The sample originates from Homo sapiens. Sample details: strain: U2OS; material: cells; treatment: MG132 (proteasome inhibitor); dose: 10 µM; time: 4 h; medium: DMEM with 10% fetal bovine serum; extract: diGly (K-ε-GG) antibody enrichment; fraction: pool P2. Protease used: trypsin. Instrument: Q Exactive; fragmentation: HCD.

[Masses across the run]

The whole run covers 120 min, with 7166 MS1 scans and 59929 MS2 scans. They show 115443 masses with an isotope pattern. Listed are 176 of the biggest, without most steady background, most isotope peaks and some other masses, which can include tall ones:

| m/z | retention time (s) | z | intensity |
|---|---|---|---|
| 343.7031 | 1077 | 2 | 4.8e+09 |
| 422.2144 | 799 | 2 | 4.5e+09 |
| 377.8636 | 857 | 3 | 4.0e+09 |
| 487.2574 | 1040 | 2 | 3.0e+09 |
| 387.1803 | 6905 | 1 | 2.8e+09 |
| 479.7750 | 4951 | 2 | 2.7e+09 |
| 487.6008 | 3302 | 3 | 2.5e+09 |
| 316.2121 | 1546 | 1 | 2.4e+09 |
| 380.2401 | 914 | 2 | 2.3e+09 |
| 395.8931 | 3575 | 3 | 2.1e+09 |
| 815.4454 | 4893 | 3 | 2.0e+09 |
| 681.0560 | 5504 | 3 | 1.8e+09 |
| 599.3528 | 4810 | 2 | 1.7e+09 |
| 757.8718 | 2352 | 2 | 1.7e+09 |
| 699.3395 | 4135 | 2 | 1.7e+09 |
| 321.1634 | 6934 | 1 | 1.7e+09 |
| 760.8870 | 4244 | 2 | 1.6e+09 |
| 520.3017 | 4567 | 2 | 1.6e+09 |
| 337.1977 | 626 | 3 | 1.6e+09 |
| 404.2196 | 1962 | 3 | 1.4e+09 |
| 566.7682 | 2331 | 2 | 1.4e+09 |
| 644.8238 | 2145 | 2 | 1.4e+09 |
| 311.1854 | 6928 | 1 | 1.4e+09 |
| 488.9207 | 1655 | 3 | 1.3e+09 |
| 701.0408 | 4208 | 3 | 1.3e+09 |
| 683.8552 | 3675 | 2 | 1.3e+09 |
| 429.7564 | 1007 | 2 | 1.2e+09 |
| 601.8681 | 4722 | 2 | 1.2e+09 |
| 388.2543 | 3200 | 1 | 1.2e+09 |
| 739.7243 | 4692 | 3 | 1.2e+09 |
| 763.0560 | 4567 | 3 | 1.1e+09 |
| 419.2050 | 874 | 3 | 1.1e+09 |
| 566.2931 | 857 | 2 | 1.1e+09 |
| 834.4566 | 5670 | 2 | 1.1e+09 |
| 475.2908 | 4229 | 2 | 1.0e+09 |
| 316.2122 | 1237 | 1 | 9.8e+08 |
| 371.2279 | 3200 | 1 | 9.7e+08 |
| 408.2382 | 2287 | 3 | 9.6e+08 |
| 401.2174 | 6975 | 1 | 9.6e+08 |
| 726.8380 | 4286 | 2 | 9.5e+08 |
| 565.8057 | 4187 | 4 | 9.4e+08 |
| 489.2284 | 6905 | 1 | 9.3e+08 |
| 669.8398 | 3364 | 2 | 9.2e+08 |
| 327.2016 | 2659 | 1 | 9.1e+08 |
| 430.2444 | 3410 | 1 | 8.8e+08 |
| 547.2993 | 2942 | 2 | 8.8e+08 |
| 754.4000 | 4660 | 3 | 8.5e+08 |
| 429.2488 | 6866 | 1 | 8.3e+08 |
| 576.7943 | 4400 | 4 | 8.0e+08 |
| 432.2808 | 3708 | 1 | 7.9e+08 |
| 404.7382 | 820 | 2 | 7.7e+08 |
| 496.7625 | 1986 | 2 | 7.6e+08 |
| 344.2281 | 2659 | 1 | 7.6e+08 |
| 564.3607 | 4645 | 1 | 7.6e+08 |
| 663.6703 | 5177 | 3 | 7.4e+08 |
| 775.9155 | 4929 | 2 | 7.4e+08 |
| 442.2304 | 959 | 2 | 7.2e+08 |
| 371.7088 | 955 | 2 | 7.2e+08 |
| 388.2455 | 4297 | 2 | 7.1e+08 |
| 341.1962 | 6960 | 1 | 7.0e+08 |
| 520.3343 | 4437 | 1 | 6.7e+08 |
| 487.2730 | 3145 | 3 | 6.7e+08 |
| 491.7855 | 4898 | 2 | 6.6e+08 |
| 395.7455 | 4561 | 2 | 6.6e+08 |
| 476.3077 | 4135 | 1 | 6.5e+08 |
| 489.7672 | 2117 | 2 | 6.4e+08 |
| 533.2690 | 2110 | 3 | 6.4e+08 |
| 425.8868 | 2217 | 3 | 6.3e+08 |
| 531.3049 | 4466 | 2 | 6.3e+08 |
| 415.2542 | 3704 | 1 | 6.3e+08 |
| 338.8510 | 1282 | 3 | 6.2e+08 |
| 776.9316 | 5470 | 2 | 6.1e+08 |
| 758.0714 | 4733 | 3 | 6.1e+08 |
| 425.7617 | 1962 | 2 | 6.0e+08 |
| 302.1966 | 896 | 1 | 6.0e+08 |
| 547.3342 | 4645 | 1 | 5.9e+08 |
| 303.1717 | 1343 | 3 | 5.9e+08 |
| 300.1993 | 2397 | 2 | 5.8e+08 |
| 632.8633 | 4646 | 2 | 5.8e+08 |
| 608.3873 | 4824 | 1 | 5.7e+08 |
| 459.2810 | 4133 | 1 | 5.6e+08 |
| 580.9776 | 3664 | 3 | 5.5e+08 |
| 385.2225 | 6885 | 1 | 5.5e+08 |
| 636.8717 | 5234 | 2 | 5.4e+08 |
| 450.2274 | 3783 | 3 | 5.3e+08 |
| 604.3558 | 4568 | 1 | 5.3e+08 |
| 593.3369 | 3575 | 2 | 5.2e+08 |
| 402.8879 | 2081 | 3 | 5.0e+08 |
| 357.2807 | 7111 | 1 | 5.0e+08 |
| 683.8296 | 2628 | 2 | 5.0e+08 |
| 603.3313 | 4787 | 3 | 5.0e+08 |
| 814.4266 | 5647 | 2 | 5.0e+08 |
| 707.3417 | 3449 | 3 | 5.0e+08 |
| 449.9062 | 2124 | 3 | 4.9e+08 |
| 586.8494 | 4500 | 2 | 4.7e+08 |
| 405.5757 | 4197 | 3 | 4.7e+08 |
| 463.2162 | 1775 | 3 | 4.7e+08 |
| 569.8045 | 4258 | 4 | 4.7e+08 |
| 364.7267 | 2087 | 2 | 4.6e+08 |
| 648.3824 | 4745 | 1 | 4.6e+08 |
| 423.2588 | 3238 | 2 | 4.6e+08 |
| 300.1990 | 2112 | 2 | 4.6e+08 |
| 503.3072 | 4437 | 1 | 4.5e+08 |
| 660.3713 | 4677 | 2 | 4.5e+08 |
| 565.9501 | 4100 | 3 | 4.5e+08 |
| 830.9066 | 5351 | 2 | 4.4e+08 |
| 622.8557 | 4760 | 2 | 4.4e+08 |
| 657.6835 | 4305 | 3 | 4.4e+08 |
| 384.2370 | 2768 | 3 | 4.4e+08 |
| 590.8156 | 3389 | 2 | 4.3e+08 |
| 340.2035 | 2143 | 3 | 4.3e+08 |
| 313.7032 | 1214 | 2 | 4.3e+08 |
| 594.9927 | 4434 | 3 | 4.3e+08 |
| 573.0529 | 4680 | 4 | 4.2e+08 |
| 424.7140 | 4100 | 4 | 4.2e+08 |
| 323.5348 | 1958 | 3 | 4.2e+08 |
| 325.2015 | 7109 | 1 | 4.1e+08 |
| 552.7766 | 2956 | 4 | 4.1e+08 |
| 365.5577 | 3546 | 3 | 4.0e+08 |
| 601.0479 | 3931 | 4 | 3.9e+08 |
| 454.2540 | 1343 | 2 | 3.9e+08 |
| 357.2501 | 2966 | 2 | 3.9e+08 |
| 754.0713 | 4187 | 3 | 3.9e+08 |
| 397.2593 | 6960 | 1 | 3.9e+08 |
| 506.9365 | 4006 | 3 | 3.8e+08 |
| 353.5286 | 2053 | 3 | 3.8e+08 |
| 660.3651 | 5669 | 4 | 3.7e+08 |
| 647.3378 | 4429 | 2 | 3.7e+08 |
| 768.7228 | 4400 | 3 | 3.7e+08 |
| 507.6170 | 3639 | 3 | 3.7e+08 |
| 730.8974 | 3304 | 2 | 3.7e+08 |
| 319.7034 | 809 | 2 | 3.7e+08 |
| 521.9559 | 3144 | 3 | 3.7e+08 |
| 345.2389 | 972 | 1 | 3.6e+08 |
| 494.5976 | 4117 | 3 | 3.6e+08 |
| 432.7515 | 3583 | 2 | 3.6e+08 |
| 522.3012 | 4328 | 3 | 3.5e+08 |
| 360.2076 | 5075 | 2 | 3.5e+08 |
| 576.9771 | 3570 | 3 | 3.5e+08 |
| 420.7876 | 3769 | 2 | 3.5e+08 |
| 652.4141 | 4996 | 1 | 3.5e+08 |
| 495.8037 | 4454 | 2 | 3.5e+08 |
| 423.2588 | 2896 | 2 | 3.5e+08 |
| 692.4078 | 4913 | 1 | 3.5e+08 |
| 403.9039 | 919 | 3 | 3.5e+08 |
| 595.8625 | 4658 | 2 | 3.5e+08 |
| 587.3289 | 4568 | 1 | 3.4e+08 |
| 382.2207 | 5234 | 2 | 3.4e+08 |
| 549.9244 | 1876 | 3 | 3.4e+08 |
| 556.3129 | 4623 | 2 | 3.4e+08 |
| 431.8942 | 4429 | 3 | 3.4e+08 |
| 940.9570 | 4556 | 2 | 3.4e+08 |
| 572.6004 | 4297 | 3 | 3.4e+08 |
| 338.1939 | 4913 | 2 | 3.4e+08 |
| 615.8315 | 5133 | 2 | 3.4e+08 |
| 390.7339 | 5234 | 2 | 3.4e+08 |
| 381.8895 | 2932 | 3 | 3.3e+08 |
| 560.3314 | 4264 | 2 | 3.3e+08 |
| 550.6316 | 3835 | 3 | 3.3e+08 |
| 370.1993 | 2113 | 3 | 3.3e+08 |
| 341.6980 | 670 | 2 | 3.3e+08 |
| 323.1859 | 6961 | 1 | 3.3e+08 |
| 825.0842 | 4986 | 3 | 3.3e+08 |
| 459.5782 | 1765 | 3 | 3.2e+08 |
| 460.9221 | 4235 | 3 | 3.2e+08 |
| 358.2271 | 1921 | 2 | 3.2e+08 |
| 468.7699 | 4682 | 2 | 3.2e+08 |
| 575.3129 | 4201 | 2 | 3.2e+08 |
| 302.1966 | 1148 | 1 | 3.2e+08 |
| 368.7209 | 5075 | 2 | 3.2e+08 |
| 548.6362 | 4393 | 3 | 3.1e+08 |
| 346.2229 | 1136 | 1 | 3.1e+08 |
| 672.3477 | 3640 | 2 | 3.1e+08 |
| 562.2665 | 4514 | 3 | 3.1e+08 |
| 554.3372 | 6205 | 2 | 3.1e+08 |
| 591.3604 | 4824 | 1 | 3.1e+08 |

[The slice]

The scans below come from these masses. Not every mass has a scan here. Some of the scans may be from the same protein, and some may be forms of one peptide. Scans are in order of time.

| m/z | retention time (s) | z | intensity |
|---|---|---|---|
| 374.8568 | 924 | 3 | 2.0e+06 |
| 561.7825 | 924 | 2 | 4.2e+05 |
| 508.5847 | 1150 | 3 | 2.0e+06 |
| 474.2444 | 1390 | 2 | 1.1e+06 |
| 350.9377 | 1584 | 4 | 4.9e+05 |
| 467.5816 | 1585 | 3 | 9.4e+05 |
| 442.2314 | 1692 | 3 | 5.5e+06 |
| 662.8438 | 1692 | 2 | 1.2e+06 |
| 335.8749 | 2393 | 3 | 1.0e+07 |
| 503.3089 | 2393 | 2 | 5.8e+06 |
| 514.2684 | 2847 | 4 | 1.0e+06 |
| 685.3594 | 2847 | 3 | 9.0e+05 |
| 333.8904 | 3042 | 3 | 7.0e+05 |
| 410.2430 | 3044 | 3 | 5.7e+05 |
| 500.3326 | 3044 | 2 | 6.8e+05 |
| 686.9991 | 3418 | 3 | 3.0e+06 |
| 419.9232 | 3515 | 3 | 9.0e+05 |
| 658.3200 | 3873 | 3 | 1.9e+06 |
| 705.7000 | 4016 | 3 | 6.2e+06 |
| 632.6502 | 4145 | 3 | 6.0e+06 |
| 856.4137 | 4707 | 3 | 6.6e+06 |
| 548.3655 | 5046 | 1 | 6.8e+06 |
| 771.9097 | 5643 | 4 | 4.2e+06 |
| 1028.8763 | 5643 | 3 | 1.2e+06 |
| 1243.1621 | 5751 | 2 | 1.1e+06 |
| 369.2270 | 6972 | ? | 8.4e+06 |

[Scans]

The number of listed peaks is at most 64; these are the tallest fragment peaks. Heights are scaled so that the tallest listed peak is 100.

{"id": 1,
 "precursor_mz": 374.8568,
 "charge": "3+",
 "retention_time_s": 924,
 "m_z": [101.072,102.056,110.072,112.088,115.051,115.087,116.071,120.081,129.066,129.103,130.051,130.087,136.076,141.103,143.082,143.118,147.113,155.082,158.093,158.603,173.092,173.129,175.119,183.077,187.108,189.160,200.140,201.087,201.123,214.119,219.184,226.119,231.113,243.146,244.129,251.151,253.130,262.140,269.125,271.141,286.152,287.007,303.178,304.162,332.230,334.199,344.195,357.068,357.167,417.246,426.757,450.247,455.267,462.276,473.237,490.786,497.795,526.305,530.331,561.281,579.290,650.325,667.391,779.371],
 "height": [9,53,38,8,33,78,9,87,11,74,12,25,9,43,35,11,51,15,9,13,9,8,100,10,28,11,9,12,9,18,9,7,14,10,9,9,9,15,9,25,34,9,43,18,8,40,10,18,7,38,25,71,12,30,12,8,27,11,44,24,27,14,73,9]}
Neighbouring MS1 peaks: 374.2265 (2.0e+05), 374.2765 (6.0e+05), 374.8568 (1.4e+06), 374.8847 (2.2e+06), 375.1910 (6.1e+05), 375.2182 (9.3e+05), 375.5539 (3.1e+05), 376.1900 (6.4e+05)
Candidate: TK(+114.04)EAEFQR
Match confidence: 0.99
Lower-ranked matches: none
Protein: Treslin (TICRR, Q7Z2Z1)
Fragment ions:
ion	m/z
y1	175.12
imm. F	120.08
y3	450.25
imm. E	102.06
y2	303.18
y2-NH3	286.15
y4	579.29
y4-H2O	561.28
y5	650.33
b3	473.24
b2	344.20
y6	779.37
imm. Q	101.07
y1-NH3	158.09
imm. R-NH3	112.09

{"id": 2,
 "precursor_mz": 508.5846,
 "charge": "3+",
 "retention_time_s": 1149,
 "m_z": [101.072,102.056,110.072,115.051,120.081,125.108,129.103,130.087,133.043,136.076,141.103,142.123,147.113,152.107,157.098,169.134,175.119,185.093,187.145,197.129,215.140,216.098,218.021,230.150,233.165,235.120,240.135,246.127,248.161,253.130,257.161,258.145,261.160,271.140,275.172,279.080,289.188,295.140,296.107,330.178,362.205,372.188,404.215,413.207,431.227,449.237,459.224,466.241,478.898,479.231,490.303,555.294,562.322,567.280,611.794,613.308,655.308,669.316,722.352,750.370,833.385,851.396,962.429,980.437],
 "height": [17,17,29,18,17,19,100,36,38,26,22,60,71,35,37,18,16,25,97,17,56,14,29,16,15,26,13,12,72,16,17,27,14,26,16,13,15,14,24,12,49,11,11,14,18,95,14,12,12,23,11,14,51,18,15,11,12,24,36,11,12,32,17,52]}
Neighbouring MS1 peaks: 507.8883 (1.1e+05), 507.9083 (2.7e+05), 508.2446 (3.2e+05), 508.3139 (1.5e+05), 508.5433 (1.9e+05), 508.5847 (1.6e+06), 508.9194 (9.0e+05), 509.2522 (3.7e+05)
Candidate: LTSK(+114.04)EEC(+57.02)LSSQK
Match confidence: 0.99
Lower-ranked matches: none
Protein: Centromere protein F (CENPF, P49454)
Fragment ions:
ion	m/z
y1-H2O	129.10
a2	187.15
y4	449.24
y1	147.11
b2	215.14
y8	980.44
y5	562.32
y3	362.21
imm. C(cam)	133.04
y1-NH3	130.09
y6	722.35
y7	851.40
y2-NH3	258.15
y4-H2O	431.23
imm. E	102.06
imm. Q	101.07
y2-H2O	257.16
b7	962.43
b2-H2O	197.13
y2	275.17
y9^2+	611.79
internal-SK(+114.04)E	459.22
internal-SQ	216.10
y10^2+	655.31
internal-SK(+114.04)	330.18
y7-H2O	833.39
internal-K(+114.04)E	372.19

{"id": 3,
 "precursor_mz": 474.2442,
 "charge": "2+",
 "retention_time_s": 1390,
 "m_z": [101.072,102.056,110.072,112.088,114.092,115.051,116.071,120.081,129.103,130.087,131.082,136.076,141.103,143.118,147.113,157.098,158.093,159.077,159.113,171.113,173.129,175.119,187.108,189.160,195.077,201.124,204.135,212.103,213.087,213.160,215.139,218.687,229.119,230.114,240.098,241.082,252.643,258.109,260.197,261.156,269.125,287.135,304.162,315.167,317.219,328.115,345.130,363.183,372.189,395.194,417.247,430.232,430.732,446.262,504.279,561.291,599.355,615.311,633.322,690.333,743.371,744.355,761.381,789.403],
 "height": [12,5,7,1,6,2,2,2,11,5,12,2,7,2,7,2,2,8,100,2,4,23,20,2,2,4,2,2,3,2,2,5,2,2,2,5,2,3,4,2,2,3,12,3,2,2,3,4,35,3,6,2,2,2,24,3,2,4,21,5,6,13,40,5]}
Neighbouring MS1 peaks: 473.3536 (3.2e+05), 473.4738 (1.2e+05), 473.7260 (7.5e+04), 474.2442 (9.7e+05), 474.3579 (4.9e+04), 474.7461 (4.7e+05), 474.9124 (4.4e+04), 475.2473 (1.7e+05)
Candidate: EKGEK(+114.04)DK
Match confidence: 0.55
Lower-ranked matches: SVSAADIER (0.20)
The fragments do not clearly separate these candidates.
Protein: Isoform 6 of X-linked retinitis pigmentosa GTPase regulator (RPGR, Q92834-6), if the peptide is right
Fragment ions for the first candidate:
ion	m/z
y3	504.28
y4	633.32
y1-H2O	129.10
y1	147.11
y1-NH3	130.09
a1	102.06
y4-H2O	615.31
b3	315.17

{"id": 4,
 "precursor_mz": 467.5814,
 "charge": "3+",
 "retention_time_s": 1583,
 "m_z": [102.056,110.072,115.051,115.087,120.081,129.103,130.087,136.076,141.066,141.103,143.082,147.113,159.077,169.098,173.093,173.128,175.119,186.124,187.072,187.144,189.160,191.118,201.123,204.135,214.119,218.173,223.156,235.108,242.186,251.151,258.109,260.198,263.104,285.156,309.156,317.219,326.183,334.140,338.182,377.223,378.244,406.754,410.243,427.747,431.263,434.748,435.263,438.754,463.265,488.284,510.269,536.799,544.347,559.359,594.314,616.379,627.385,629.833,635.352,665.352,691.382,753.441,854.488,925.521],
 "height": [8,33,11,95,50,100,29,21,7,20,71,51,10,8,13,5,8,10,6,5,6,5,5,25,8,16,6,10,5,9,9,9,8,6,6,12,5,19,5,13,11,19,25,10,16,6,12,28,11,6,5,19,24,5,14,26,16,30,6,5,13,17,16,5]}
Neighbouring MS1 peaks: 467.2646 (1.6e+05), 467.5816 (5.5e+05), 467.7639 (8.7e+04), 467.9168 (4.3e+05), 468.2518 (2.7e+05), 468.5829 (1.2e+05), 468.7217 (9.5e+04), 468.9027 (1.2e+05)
Candidate: AAADFATHGK(+114.04)LGK
Match confidence: 0.99
Lower-ranked matches: none
Protein: [F-actin]-monooxygenase MICAL1 (MICAL1, Q8TDZ2)
Fragment ions:
ion	m/z
y1-H2O	129.10
a2	115.09
b2	143.08
y1	147.11
imm. F	120.08
imm. H	110.07
y11^2+	629.83
y1-NH3	130.09
y5	616.38
y2	204.14
y9^2+	536.80
internal-ADF	334.14
y6	753.44
y7	854.49
y10^2+	594.31
y6^2+	377.22
internal-AT	173.09
y3	317.22
y8^2+	463.27
y7^2+	427.75
internal-DF-CO	235.11
internal-AD-CO	159.08
a3	186.12
internal-AAD	258.11
internal-DF	263.10
b3	214.12
internal-AD	187.07
y8	925.52
y12^2+	665.35
y4	559.36

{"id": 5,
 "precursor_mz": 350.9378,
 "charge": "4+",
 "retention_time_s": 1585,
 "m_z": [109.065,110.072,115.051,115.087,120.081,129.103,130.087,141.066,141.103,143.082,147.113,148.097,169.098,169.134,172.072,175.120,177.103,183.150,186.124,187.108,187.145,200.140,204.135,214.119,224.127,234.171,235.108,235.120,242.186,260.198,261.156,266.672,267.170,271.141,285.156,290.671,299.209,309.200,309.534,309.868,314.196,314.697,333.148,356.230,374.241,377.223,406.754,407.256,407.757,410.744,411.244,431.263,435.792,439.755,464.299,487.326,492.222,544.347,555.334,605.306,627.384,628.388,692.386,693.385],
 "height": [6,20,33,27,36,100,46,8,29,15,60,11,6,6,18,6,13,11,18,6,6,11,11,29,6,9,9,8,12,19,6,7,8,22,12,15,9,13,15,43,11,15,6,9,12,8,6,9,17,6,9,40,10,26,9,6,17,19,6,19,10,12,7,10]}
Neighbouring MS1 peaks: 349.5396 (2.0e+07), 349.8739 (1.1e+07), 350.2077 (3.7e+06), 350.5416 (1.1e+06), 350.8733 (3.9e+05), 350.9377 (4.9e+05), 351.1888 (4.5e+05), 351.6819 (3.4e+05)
Same neutral mass as scan 4, at another charge and at about the same time. Shared peaks include scan 4's b2, b3, y1, y2 and y6^2+.
Candidate: AAADFATHGK(+114.04)LGK
Match confidence: 0.90
Lower-ranked matches: none
Protein: [F-actin]-monooxygenase MICAL1 (MICAL1, Q8TDZ2)
Fragment ions:
ion	m/z
y1-H2O	129.10
y1	147.11
y1-NH3	130.09
imm. F	120.08
b3	214.12
a2	115.09
imm. H	110.07
a3	186.12
b2	143.08
y2	204.14
y3-H2O	299.21
y6^2+	377.22
y2-NH3	187.11

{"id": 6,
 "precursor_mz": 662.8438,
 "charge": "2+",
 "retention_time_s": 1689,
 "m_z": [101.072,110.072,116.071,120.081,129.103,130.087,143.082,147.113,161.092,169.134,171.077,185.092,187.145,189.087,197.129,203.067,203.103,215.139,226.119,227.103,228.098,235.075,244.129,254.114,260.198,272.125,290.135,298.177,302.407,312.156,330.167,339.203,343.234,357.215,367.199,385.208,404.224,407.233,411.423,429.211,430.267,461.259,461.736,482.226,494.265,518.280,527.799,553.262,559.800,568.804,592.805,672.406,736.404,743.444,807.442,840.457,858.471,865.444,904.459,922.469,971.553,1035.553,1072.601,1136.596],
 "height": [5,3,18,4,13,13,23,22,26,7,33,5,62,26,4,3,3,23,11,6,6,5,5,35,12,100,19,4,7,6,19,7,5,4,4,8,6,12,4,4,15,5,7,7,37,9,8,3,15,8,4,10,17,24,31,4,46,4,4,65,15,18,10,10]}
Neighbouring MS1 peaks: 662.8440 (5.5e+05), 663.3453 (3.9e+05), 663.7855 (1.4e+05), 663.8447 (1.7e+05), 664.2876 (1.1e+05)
Candidate: STTLDAK(+114.04)SM(+15.99)LK
Match confidence: 0.99
Lower-ranked matches: none
Protein: Bone morphogenetic protein receptor type-1B (BMPR1B, O00238)
Fragment ions:
ion	m/z
b3-H2O	272.13
y7	922.47
internal-TL-CO	187.15
y7-CH4SO	858.47
y4	494.27
b2-H2O	171.08
y6	807.44
a2	161.09
b2	189.09
y6-CH4SO	743.44
internal-TL	215.14
y1	147.11
b3	290.14
internal-TLD	330.17
y8	1035.55
y5	736.40
y9-H2O^2+	559.80
y4-CH4SO	430.27
y8-CH4SO	971.55
y1-NH3	130.09
y1-H2O	129.10
y3	407.23
y2	260.20
y9	1136.60
y9-CH4SO	1072.60
y5-CH4SO	672.41
y8^2+	518.28
b4-H2O	385.21
y9^2+	568.80
y7^2+	461.74
internal-TLD-H2O	312.16
y6^2+	404.22
internal-SM(+15.99)	235.08
internal-TT-H2O	185.09
y3-CH4SO	343.23
y7-H2O	904.46
internal-DAK(+114.04)	429.21
internal-TL-H2O	197.13
internal-TT	203.10

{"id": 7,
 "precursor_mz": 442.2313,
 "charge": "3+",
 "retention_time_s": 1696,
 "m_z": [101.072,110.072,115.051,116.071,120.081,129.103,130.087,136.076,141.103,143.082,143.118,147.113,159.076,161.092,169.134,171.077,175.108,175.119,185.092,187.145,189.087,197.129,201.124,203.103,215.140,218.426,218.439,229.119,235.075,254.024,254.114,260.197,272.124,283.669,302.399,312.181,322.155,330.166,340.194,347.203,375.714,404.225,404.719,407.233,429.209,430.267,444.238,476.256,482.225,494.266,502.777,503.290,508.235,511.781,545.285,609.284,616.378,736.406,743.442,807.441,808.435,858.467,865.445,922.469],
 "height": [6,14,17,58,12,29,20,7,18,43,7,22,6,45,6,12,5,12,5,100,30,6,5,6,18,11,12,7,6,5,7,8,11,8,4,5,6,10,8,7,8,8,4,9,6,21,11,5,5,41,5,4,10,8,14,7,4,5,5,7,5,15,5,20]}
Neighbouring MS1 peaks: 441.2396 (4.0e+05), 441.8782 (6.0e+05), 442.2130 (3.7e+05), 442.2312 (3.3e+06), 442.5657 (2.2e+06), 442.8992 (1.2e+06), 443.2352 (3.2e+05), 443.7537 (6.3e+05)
Same neutral mass as scan 6, at another charge and at about the same time. Shared peaks include scan 6's y1, y2, y3, y4, y5, y6, y6^2+ and y7.
Candidate: STTLDAK(+114.04)SM(+15.99)LK
Match confidence: 0.99
Lower-ranked matches: none
Protein: Bone morphogenetic protein receptor type-1B (BMPR1B, O00238)
Fragment ions:
ion	m/z
a2	161.09
y4	494.27
b2	189.09
y1-H2O	129.10
y1	147.11
y4-CH4SO	430.27
y1-NH3	130.09
y7	922.47
y7-CH4SO	858.47
b2-H2O	171.08
b3-H2O	272.12
internal-TLD	330.17
y3	407.23
y2	260.20
y6^2+	404.23
y6	807.44
internal-DAK(+114.04)	429.21
y4-H2O	476.26
y5	736.41
y6-CH4SO	743.44

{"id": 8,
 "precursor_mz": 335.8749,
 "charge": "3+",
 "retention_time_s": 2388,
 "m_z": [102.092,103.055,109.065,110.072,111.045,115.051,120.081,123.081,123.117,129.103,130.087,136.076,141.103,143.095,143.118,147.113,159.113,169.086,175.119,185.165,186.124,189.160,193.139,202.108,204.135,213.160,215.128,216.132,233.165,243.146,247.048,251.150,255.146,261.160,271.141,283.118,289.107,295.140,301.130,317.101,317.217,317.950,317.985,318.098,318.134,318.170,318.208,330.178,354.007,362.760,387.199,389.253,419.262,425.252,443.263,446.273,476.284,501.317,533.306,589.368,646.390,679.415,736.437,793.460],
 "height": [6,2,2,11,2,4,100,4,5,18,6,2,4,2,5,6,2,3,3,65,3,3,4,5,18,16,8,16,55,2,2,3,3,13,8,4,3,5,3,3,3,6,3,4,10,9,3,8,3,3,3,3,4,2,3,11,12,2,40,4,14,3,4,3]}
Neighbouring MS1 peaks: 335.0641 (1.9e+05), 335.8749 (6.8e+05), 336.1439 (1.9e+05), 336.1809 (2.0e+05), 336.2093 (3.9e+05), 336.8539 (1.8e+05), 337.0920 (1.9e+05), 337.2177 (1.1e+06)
Candidate: VIFLSK(+114.04)GK
Match confidence: 0.99
Lower-ranked matches: none
Protein: WW domain-binding protein 2 (WBP2, Q969T9)
Fragment ions:
ion	m/z
imm. F	120.08
a2	185.17
internal-IF-CO	233.17
y4	533.31
y1-H2O	129.10
y2	204.14
b2	213.16
y5	646.39
internal-IF	261.16
y3	446.27
y3-NH3^2+	215.13
internal-SK(+114.04)	330.18
y1	147.11
y1-NH3	130.09
y6	793.46
internal-SK(+114.04)G	387.20
y2-H2O	186.12
internal-LSK(+114.04)	443.26
internal-LSK(+114.04)-H2O	425.25

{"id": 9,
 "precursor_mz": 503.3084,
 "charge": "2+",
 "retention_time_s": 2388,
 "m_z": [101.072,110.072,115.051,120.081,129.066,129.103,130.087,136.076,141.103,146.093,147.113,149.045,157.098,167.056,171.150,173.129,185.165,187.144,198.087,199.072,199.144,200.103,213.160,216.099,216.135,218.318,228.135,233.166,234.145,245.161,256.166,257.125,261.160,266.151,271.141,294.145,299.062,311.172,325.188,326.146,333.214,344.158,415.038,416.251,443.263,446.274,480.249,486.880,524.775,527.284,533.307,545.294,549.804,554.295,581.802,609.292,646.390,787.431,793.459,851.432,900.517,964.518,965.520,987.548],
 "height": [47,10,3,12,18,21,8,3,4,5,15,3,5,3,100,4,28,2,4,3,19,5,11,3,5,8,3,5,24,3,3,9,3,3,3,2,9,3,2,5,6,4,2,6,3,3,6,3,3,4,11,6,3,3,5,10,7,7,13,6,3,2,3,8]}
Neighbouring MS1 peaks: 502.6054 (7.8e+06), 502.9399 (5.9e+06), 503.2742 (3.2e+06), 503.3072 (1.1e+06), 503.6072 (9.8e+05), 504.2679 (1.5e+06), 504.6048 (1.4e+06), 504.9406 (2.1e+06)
The same neutral mass as scan 8, at another charge and at about the same time. Recurring here: that scan's b2, y1, y3, y4, y5 and y6.
Candidate: VIFLSK(+114.04)GK
Match confidence: 0.99
Lower-ranked matches: none
Protein: WW domain-binding protein 2 (WBP2, Q969T9)
Fragment ions:
ion	m/z
a2	185.17
y1-H2O	129.10
y1	147.11
y6	793.46
imm. F	120.08
y4	533.31
b2	213.16
y1-NH3	130.09
y5	646.39
y3	446.27

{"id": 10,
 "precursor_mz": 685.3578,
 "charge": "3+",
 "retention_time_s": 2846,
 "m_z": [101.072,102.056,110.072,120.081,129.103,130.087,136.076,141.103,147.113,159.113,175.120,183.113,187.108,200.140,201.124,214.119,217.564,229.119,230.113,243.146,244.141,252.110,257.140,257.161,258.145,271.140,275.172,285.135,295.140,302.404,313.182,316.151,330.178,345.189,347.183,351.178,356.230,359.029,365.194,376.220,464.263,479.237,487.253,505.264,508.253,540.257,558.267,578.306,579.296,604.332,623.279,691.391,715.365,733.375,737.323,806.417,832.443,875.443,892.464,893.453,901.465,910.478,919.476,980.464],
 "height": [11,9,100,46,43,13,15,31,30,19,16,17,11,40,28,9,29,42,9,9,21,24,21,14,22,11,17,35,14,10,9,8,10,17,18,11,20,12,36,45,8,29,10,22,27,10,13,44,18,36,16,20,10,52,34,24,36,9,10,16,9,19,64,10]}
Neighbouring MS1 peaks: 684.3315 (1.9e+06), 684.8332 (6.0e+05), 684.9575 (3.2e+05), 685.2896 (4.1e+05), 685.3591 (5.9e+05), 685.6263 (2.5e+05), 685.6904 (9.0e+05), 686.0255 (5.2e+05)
Candidate: NLHNVLDSK(+114.04)SVEVETQK
Match confidence: 0.99
Lower-ranked matches: none
Protein: Centromere protein F (CENPF, P49454)
Fragment ions:
ion	m/z
imm. H	110.07
y8	919.48
y6	733.38
y3	376.22
b5	578.31
y1-H2O	129.10
internal-LD	229.12
a2	200.14
y7	832.44
y5	604.33
b3	365.19
y1	147.11
b4	479.24
internal-LD-CO	201.12
b7	806.42
internal-HN	252.11
y4	505.26
y2-NH3	258.15
b6	691.39
internal-SV-CO	159.11
b3-H2O	347.18
y2	275.17
b8	893.45
y2-H2O	257.16
y1-NH3	130.09
internal-HNV	351.18
imm. Q	101.07
internal-SV	187.11
y6-H2O	715.37
y4-H2O	487.25
internal-SK(+114.04)	330.18
internal-NV	214.12
imm. E	102.06
b8-H2O	875.44
internal-TQ	230.11
y8-H2O	901.47
internal-LHNV	464.26
internal-LDS	316.15

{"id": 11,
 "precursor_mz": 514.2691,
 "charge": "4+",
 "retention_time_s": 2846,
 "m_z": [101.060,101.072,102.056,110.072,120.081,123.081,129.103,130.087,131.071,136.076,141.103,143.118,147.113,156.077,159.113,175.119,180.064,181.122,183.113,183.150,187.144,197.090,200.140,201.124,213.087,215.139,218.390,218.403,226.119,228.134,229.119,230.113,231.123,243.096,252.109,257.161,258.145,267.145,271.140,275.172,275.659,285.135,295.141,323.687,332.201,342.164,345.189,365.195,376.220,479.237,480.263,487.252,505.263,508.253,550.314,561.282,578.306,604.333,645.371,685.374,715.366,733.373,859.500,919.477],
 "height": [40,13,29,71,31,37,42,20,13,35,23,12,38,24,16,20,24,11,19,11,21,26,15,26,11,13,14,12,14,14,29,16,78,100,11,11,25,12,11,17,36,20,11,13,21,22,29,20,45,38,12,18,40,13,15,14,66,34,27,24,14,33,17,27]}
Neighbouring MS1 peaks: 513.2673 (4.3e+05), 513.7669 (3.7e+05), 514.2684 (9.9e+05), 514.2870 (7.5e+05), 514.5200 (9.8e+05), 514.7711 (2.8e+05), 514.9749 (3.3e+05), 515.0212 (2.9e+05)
The same neutral mass as scan 10, in a different charge state and at about the same time. Recurring here: scan 10's b5, y1, y2, y3, y4, y5, y6 and y8.
Candidate: NLHNVLDSK(+114.04)SVEVETQK
Match confidence: 0.99
Lower-ranked matches: none
Protein: Centromere protein F (CENPF, P49454)
Fragment ions:
ion	m/z
imm. H	110.07
b5	578.31
y3	376.22
y1-H2O	129.10
y4	505.26
y1	147.11
b4	479.24
y5	604.33
y6	733.37
imm. E	102.06
y8	919.48
y2-NH3	258.15
y1-NH3	130.09
b3	365.20
y4-H2O	487.25
y2	275.17
a5	550.31
a2	200.14
b2	228.13
y6-H2O	715.37
b5-NH3	561.28
imm. Q	101.07
y2-H2O	257.16

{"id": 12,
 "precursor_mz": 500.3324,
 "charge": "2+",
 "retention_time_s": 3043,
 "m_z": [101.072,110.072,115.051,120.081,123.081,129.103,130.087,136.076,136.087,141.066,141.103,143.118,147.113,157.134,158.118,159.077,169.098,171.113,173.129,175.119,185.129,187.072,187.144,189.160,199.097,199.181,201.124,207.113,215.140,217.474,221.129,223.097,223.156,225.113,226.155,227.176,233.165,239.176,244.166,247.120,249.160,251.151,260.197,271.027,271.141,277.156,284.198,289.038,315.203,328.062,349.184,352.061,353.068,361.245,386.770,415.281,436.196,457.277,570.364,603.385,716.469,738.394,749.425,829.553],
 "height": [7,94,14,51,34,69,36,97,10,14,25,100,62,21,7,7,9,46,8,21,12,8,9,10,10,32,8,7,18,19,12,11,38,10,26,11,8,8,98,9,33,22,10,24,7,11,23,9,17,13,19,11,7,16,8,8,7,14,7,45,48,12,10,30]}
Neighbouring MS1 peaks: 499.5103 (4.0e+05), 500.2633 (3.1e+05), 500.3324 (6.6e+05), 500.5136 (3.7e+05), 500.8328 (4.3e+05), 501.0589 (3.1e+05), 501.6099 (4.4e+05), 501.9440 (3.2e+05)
Candidate: GLLLK(+114.04)TIK
Match confidence: 0.95
Lower-ranked matches: none
Protein: Probable arginine--tRNA ligase, mitochondrial (RARS2, Q5T160)
Fragment ions:
ion	m/z
a2	143.12
y1-H2O	129.10
y1	147.11
y5	716.47
b2	171.11
y4	603.39
y1-NH3	130.09
y6	829.55
b3	284.20
y3	361.25
internal-LK(+114.04)T	457.28
y2	260.20
y6^2+	415.28
internal-LLK(+114.04)T	570.36

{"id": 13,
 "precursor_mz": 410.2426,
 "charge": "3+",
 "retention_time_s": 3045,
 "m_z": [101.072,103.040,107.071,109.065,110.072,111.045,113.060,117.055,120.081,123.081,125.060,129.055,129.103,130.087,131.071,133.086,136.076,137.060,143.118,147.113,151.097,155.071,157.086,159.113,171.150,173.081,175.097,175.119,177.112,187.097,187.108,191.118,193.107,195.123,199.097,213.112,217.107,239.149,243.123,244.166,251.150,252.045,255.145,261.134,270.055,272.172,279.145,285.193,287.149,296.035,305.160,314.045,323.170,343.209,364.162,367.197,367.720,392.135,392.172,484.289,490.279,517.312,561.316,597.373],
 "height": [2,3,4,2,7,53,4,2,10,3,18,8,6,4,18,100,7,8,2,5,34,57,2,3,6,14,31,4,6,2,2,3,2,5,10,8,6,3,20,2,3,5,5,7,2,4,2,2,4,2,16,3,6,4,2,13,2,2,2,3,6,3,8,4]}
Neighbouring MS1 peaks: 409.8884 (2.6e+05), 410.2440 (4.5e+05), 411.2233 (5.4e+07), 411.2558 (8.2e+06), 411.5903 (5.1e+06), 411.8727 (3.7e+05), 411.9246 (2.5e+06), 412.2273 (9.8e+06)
Candidate: IK(+114.04)QLAAFAPR
Match confidence: 0.90
Lower-ranked matches: none
Protein: Transmembrane protein 201 (TMEM201, Q5SNT2)
Fragment ions:
ion	m/z
imm. F	120.08
y5	561.32
y4	490.28
y2-NH3	255.15
y3	343.21
y2	272.17
y1	175.12
b4	597.37
b3	484.29
imm. Q	101.07

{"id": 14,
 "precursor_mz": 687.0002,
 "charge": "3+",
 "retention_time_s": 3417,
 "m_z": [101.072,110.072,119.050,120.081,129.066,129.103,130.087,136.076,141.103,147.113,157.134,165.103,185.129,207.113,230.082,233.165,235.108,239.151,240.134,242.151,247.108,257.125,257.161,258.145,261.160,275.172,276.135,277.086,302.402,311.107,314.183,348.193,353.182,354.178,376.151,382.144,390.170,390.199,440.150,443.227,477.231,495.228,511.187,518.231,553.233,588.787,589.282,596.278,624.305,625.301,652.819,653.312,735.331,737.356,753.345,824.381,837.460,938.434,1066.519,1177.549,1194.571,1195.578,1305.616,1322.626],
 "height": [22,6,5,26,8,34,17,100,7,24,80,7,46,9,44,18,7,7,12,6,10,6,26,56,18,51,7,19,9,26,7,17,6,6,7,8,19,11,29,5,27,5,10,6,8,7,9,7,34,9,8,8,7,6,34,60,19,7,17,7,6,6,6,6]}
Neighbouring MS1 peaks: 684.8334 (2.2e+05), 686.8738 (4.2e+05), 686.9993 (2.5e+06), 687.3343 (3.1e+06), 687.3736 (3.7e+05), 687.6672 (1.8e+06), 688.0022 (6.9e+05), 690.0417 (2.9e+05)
Candidate: LAYM(+15.99)ELQQK(+114.04)AEFSDQK
Match confidence: 0.99
Lower-ranked matches: none
Protein: Centromere protein F (CENPF, P49454)
Fragment ions:
ion	m/z
imm. Y	136.08
a2	157.13
y7	824.38
y2-NH3	258.15
y2	275.17
b2	185.13
y5	624.31
y1-H2O	129.10
y6	753.35
internal-YM(+15.99)E	440.15
y4	477.23
y2-H2O	257.16
internal-YM(+15.99)	311.11
imm. F	120.08
y1	147.11
imm. Q	101.07
internal-M(+15.99)EL	390.17
internal-M(+15.99)E	277.09
y1-NH3	130.09
y8	1066.52
b3	348.19
y3	390.20
internal-AYM(+15.99)E	511.19
internal-AY-CO	207.11
y9-NH3^2+	589.28
internal-YM(+15.99)EL	553.23
internal-AYM(+15.99)	382.14
y10-NH3^2+	653.31
y10-H2O^2+	652.82
internal-K(+114.04)A	314.18
y6-H2O	735.33
y9-H2O^2+	588.79
y9-NH3	1177.55
internal-AY	235.11
b6	737.36
internal-QQ	257.13
y10	1322.63
internal-LQ	242.15
y9 isotope	1195.58
y10-NH3	1305.62
y9	1194.57
internal-M(+15.99)ELQ	518.23
internal-K(+114.04)AE	443.23
b4	495.23

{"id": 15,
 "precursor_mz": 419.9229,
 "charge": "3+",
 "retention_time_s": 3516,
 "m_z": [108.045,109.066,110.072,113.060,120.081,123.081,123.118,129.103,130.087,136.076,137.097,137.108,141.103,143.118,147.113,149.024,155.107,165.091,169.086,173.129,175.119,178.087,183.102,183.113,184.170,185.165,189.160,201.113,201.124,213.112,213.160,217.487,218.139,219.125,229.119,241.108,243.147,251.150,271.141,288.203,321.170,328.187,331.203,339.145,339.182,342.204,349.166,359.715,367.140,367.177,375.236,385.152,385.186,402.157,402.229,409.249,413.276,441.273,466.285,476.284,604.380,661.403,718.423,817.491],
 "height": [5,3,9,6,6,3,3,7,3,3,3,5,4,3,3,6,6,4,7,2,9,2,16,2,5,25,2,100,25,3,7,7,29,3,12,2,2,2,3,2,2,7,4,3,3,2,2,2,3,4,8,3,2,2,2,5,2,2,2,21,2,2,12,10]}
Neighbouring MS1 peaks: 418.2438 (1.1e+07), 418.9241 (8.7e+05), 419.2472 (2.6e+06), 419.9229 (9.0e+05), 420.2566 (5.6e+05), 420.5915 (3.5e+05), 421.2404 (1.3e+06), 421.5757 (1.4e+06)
Candidate: VLDIVK(+114.04)TSIR
Match confidence: 0.99
Lower-ranked matches: none
Protein: Tubulin polyglutamylase TTLL7 (TTLL7, Q6ZT98)
Fragment ions:
ion	m/z
a2	185.17
y4	476.28
y5	718.42
y6	817.49
y1	175.12
y3	375.24
b2	213.16
b3	328.19
y6^2+	409.25
b4	441.27
a4	413.28
internal-LDI	342.20
y2	288.20
y5^2+	359.72

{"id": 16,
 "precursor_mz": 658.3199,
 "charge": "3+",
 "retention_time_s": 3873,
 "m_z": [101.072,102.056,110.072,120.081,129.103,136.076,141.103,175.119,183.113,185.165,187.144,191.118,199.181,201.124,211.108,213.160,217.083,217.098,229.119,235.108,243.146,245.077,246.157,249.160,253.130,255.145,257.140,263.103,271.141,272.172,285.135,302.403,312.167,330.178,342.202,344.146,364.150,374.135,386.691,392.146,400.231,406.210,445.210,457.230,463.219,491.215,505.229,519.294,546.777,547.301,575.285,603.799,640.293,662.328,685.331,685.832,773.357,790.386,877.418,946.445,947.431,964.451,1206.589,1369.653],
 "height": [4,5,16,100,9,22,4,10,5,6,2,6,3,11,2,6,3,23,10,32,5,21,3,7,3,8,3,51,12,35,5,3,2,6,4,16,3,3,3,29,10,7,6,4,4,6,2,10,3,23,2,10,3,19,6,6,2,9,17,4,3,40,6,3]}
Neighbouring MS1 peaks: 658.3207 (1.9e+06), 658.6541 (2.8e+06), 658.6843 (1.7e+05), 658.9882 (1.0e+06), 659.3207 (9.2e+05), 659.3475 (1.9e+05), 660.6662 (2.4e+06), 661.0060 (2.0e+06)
Candidate: FDEVLYK(+114.04)SSQDFQPR
Match confidence: 0.99
Lower-ranked matches: none
Protein: Probable arginine--tRNA ligase, mitochondrial (RARS2, Q5T160)
Fragment ions:
ion	m/z
imm. F	120.08
b2	263.10
y8	964.45
y2	272.17
a2	235.11
b3	392.15
y4	547.30
imm. Y	136.08
internal-DE	245.08
y5	662.33
y7	877.42
internal-DEV	344.15
internal-EV-CO	201.12
internal-LYK(+114.04)	519.29
internal-EV	229.12
y3	400.23
y1	175.12
y9^2+	603.80
y6	790.39
y2-NH3	255.15
internal-YK(+114.04)	406.21
internal-VL	213.16
y9	1206.59
y10^2+ isotope	685.83
internal-K(+114.04)S	330.18
internal-VL-CO	185.17
b4	491.22
y10^2+	685.33
imm. E	102.06
imm. Q	101.07
internal-EVL	342.20
a4	463.22
y8-H2O	946.45
internal-DEVL	457.23
internal-DE-CO	217.08
y10	1369.65
a3	364.15
b3-H2O	374.14
y6-H2O^2+	386.69
y8-NH3	947.43
y6-NH3	773.36
internal-K(+114.04)S-H2O	312.17
internal-EV-H2O	211.11

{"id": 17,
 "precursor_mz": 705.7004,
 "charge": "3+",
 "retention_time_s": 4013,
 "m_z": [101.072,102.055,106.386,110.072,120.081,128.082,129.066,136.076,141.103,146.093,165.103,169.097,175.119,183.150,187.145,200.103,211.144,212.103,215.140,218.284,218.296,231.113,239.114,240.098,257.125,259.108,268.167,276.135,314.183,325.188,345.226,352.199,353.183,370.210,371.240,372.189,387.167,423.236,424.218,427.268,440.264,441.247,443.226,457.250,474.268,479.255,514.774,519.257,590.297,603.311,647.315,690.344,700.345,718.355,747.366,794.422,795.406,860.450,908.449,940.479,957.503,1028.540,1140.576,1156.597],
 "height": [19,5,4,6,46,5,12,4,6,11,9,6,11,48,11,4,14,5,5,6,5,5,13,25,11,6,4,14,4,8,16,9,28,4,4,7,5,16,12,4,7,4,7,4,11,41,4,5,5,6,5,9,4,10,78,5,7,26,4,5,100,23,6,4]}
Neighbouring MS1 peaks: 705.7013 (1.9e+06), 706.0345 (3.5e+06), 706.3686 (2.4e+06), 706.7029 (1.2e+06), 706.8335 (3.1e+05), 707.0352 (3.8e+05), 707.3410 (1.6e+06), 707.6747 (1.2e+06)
Candidate: QQLAK(+114.04)EFQAPIGSEEGLR
Match confidence: 0.99
Lower-ranked matches: none
Protein: Exonuclease 3'-5' domain-containing protein 2 (EXD2, Q9NVH0)
Fragment ions:
ion	m/z
y9	957.50
y7	747.37
internal-PI-CO	183.15
imm. F	120.08
y9^2+	479.26
b3-NH3	353.18
y8	860.45
b2-NH3	240.10
y10	1028.54
a1	101.07
b4-H2O	423.24
y3	345.23
internal-PI	211.14
internal-FQ	276.14
b2-H2O	239.11
b4-NH3	424.22
b2	257.13
y1	175.12
y4	474.27
y6	690.34
b3-H2O	352.20
internal-K(+114.04)E	372.19
b6-NH3	795.41
internal-AK(+114.04)E	443.23
internal-AP-CO	141.10
internal-AP	169.10
b9-H2O	1140.58
y5	603.31
y9-NH3	940.48
b6-H2O	794.42
internal-K(+114.04)EF	519.26
imm. E	102.06
internal-AK(+114.04)EF	590.30
internal-K(+114.04)EFQ	647.32
b4	441.25
y11	1156.60
internal-AK(+114.04)	314.18
internal-LAK(+114.04)	427.27
b3	370.21
internal-QA	200.10
internal-PIG	268.17
y10^2+	514.77

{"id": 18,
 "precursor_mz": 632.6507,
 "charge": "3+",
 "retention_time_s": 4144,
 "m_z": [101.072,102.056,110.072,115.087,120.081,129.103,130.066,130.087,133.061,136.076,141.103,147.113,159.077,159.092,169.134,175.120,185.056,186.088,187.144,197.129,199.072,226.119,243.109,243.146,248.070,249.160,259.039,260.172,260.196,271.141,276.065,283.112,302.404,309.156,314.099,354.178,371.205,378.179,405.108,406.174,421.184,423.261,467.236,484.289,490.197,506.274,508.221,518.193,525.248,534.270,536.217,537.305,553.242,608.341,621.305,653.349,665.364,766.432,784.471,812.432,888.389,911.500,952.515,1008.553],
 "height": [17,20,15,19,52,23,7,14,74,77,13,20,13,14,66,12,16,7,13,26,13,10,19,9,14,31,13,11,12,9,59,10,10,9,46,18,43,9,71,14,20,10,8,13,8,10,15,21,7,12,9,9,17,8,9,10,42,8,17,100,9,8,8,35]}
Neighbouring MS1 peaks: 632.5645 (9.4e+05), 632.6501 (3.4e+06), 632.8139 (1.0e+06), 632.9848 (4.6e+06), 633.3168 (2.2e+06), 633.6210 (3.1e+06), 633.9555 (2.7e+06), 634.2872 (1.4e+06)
Candidate: DC(+57.02)EIK(+114.04)QPVFGANYIK
Match confidence: 0.99
Lower-ranked matches: none
Protein: WW domain-binding protein 2 (WBP2, Q969T9)
Fragment ions:
ion	m/z
y7	812.43
imm. Y	136.08
b3	405.11
internal-PV-CO	169.13
b2	276.07
imm. F	120.08
internal-K(+114.04)Q	371.21
y6	665.36
y9	1008.55
internal-PV	197.13
y1-H2O	129.10
b4	518.19
imm. E	102.06
y1	147.11
internal-GAN	243.11
imm. Q	101.07
y1-NH3	130.09
a2	248.07
internal-GANY	406.17
internal-IK(+114.04)Q	484.29
y2	260.20
internal-QP	226.12
y3	423.26
b6	888.39
y4	537.31
y8	911.50
y5	608.34
a4	490.20
internal-AN	186.09

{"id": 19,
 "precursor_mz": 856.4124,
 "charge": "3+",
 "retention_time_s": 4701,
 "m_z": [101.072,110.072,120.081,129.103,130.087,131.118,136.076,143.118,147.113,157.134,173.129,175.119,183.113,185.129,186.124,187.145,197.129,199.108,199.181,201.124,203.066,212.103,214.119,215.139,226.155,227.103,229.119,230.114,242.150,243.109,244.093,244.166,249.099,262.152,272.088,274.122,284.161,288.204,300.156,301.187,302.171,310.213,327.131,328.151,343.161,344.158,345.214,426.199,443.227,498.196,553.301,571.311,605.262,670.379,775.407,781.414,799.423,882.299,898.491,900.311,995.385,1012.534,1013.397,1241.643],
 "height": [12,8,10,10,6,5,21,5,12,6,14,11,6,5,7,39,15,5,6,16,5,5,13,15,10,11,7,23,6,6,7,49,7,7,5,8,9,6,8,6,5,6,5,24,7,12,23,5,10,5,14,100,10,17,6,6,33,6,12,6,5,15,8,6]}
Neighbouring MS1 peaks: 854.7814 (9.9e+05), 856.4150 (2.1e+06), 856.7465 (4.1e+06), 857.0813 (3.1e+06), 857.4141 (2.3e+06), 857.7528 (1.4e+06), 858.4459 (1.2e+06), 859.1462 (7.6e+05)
Candidate: DSSSM(+15.99)M(+15.99)QTLLTVTQNVEVPETPK
Match confidence: 0.99
Lower-ranked matches: none
Protein: Melanoma-associated antigen D2 (MAGED2, Q9UNF1)
Fragment ions:
ion	m/z
y5	571.31
y2	244.17
internal-TL-CO	187.15
y7	799.42
internal-PET	328.15
internal-QT	230.11
y3	345.21
y6	670.38
internal-TV	201.12
internal-TL	215.14
y9	1012.53
internal-VP	197.13
internal-TV-CO	173.13
y5-H2O	553.30
internal-NV	214.12
y8	898.49
internal-TQN	344.16
y1	147.11
imm. Q	101.07
internal-PE	227.10
y1-H2O	129.10
y2-H2O	226.16
internal-VTQN	443.23
internal-TVT-H2O	284.16
b9	1013.40
internal-NVE	343.16
internal-NV-CO	186.12
y4-NH3^2+	229.12
internal-TV-H2O	183.11
y1-NH3	130.09
internal-QN	243.11
b8	900.31
b8-H2O	882.30
y11	1241.64
y7-H2O	781.41
internal-TVT	302.17
internal-TP	199.11
b2	203.07
b9-H2O	995.39
b3-H2O	272.09
internal-QT-H2O	212.10

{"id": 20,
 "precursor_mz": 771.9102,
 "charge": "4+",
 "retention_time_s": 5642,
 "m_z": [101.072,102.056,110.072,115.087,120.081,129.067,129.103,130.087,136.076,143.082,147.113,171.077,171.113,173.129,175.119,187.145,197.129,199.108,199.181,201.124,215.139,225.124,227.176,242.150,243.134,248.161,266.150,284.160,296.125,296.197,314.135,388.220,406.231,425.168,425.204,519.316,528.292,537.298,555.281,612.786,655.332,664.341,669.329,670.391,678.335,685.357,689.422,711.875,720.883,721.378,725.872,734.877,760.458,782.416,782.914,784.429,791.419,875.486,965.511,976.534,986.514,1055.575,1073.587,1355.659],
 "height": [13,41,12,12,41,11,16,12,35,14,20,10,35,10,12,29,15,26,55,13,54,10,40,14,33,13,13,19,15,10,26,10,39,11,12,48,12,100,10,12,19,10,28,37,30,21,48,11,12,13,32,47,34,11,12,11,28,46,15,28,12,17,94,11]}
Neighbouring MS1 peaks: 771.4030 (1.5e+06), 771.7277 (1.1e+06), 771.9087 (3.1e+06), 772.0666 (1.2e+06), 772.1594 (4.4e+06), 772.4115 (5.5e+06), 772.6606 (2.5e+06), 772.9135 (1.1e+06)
Candidate: EIDK(+114.04)NDHLYILLSTLEPTDAGILGTTK
Match confidence: 0.99
Lower-ranked matches: none
Protein: Melanoma-associated antigen D2 (MAGED2, Q9UNF1)
Fragment ions:
ion	m/z
y11^2+	537.30
y11	1073.59
internal-IL-CO	199.18
a2	215.14
y5	519.32
y7	689.42
b11^2+	734.88
y9	875.49
a1	102.06
internal-IL	227.18
y4	406.23
imm. Y	136.08
internal-GI	171.11
y8	760.46
b2	243.13
b11-H2O^2+	725.87
b10^2+	678.34
b12^2+	791.42
b10-H2O^2+	669.33
y10	976.53
internal-PT	199.11
internal-PTD	314.14
y1	147.11
y11-H2O	1055.58
y1-H2O	129.10
internal-PTD-H2O	296.13
internal-AGI	242.15
y2	248.16
internal-LS	201.12
internal-AG-CO	101.07
b9-H2O^2+	612.79
b12-NH3^2+	782.91
imm. H	110.07
y1-NH3	130.09
y11-H2O^2+	528.29
b10	1355.66
b12-H2O^2+	782.42
internal-AG	129.07
y4-H2O	388.22
internal-LS-CO	173.13
b2-H2O	225.12
internal-PTDAGI	555.28

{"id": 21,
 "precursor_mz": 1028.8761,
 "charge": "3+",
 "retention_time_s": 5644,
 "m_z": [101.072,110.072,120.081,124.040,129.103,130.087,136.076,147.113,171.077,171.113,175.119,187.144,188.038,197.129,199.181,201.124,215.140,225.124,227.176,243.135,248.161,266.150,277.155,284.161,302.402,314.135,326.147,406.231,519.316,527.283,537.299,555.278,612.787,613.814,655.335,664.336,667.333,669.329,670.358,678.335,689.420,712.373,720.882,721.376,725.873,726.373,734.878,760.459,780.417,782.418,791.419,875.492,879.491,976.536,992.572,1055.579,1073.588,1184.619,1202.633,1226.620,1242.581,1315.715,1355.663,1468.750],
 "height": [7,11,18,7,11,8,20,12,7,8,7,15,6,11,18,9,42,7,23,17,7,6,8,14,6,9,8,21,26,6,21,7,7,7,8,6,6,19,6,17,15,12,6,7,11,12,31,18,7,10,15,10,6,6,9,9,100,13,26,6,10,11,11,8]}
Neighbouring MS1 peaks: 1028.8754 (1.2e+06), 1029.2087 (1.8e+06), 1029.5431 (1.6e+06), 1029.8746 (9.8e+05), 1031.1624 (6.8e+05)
Same neutral mass as scan 20, at another charge and at about the same time. Shared peaks include scan 20's y4, y5, y7, y8, y9, y10, y11 and y11^2+.
Candidate: EIDK(+114.04)NDHLYILLSTLEPTDAGILGTTK
Match confidence: 0.99
Lower-ranked matches: none
Protein: Melanoma-associated antigen D2 (MAGED2, Q9UNF1)
Fragment ions:
ion	m/z
y11	1073.59
a2	215.14
b11^2+	734.88
y5	519.32
y12	1202.63
internal-IL	227.18
y11^2+	537.30
y4	406.23
imm. Y	136.08
b10-H2O^2+	669.33
internal-IL-CO	199.18
y8	760.46
b10^2+	678.34
b2	243.14
b12^2+	791.42
y7	689.42
y12-H2O	1184.62
y1	147.11
b11-H2O^2+ isotope	726.37
imm. H	110.07
b10	1355.66
b11-H2O^2+	725.87
y13	1315.72
y1-H2O	129.10
b12-H2O^2+	782.42
y9	875.49
b9	1242.58
internal-PTD	314.14
internal-LS	201.12
y11-H2O	1055.58
b11	1468.75
internal-LY	277.16
internal-GI	171.11
y1-NH3	130.09
b2-H2O	225.12
y2	248.16
internal-PTDAGI	555.28
b9-H2O^2+	612.79
y10	976.54

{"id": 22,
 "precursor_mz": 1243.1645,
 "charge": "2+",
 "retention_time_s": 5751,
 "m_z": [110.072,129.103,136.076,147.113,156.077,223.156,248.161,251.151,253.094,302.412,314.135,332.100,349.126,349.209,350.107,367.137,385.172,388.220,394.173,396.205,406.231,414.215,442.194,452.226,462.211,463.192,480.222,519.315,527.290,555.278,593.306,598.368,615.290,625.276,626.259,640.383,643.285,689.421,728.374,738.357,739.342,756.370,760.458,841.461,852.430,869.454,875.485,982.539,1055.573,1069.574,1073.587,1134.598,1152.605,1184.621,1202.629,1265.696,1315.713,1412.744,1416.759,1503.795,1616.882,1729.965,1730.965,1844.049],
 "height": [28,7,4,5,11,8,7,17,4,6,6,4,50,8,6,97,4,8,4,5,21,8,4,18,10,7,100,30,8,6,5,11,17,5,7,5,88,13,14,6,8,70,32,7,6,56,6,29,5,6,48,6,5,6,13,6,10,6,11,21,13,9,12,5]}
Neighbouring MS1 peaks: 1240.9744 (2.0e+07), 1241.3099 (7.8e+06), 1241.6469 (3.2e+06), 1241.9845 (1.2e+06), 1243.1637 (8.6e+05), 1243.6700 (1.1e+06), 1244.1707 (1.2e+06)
Compared with scan 21, the neutral mass is about 599.29 Da lighter. Shared peaks include scan 21's y4, y5, y7, y8, y9, y11, y12 and y13. Shifted by that mass: that scan's b9 to 643.29 (b5 here), b10 to 756.37 (b6 here), b11 to 869.45 (b7 here).
Candidate: NDHLYILLSTLEPTDAGILGTTK
Match confidence: 0.99
Lower-ranked matches: none
Protein: Melanoma-associated antigen D2 (MAGED2, Q9UNF1)
Fragment ions:
ion	m/z
b4	480.22
b3	367.14
b5	643.29
b6	756.37
b7	869.45
b3-H2O	349.13
y11	1073.59
y8	760.46
y5	519.32
b8	982.54
imm. H	110.07
y4	406.23
y15	1503.80
a4	452.23
internal-HL	251.15
a5	615.29
a6	728.37
y12	1202.63
y16	1616.88
y7	689.42
y17 isotope	1730.97
y14	1416.76
y13	1315.71
b4-H2O	462.21
y17	1729.97
b6-NH3	739.34
y3	349.21
internal-HLY	414.22
y4-H2O	388.22
internal-HL-CO	223.16
b5-NH3	626.26
y2	248.16
a7	841.46
b4-NH3	463.19
y1-H2O	129.10
b12	1412.74
internal-PTDAGI	555.28
b11-H2O	1265.70
b3-NH3	350.11
y12-H2O	1184.62
b7-NH3	852.43
internal-PTD	314.14
b9	1069.57
y9	875.49
b6-H2O	738.36
y1	147.11
y11-H2O	1055.57
b10-H2O	1152.61
y12-NH3^2+	593.31
b5-H2O	625.28
internal-PTDA	385.17
imm. Y	136.08
internal-DH	253.09
internal-PTDAG	442.19

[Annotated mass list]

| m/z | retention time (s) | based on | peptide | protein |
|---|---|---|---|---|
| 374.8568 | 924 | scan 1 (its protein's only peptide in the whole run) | TK(+114.04)EAEFQR | TICRR (rests on one peptide) |
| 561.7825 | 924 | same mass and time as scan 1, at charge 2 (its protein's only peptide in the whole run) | TK(+114.04)EAEFQR | TICRR (rests on one peptide) |
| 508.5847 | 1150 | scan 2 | LTSK(+114.04)EEC(+57.02)LSSQK | CENPF |
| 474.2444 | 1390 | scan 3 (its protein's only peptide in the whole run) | EKGEK(+114.04)DK (uncertain) | RPGR, if the peptide is right (rests on one peptide) |
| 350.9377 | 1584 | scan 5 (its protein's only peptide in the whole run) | AAADFATHGK(+114.04)LGK | MICAL1 (rests on one peptide) |
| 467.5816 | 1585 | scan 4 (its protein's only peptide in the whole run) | AAADFATHGK(+114.04)LGK | MICAL1 (rests on one peptide) |
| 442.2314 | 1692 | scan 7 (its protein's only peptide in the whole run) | STTLDAK(+114.04)SM(+15.99)LK | BMPR1B (rests on one peptide) |
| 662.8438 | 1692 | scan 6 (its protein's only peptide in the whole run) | STTLDAK(+114.04)SM(+15.99)LK | BMPR1B (rests on one peptide) |
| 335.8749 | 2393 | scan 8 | VIFLSK(+114.04)GK | WBP2 |
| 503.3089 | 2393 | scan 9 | VIFLSK(+114.04)GK | WBP2 |
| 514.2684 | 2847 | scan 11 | NLHNVLDSK(+114.04)SVEVETQK | CENPF |
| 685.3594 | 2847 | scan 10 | NLHNVLDSK(+114.04)SVEVETQK | CENPF |
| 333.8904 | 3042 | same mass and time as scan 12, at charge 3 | GLLLK(+114.04)TIK | RARS2 |
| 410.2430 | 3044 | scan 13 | IK(+114.04)QLAAFAPR | TMEM201 |
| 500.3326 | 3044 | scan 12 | GLLLK(+114.04)TIK | RARS2 |
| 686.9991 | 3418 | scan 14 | LAYM(+15.99)ELQQK(+114.04)AEFSDQK | CENPF |
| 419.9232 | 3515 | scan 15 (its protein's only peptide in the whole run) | VLDIVK(+114.04)TSIR | TTLL7 (rests on one peptide) |
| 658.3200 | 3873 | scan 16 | FDEVLYK(+114.04)SSQDFQPR | RARS2 |
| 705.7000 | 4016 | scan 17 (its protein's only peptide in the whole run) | QQLAK(+114.04)EFQAPIGSEEGLR | EXD2 (rests on one peptide) |
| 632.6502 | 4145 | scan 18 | DC(+57.02)EIK(+114.04)QPVFGANYIK | WBP2 |
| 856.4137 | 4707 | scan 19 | DSSSM(+15.99)M(+15.99)QTLLTVTQNVEVPETPK | MAGED2 |
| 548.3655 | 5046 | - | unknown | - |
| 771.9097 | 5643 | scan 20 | EIDK(+114.04)NDHLYILLSTLEPTDAGILGTTK | MAGED2 |
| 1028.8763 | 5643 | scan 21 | EIDK(+114.04)NDHLYILLSTLEPTDAGILGTTK | MAGED2 |
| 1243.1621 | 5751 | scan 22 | NDHLYILLSTLEPTDAGILGTTK | MAGED2 |
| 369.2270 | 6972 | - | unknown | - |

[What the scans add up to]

- Scans 2, 10, 11 and 14: 3 peptides of Centromere protein F (CENPF, P49454). These scans cover residues 681-713 and 2732-2743 of its 3114 residues.
- Scans 8, 9 and 18: 2 peptides of WW domain-binding protein 2 (WBP2, Q969T9). These scans cover residues 57-64 and 79-93 of its 261 residues.
- Scans 12 and 16: 2 peptides of Probable arginine--tRNA ligase, mitochondrial (RARS2, Q5T160). These scans cover residues 287-294 and 505-519 of its 578 residues.
- Scans 19, 20, 21 and 22: 3 peptides of Melanoma-associated antigen D2 (MAGED2, Q9UNF1). These scans cover residues 22-44 and 338-364 of its 606 residues.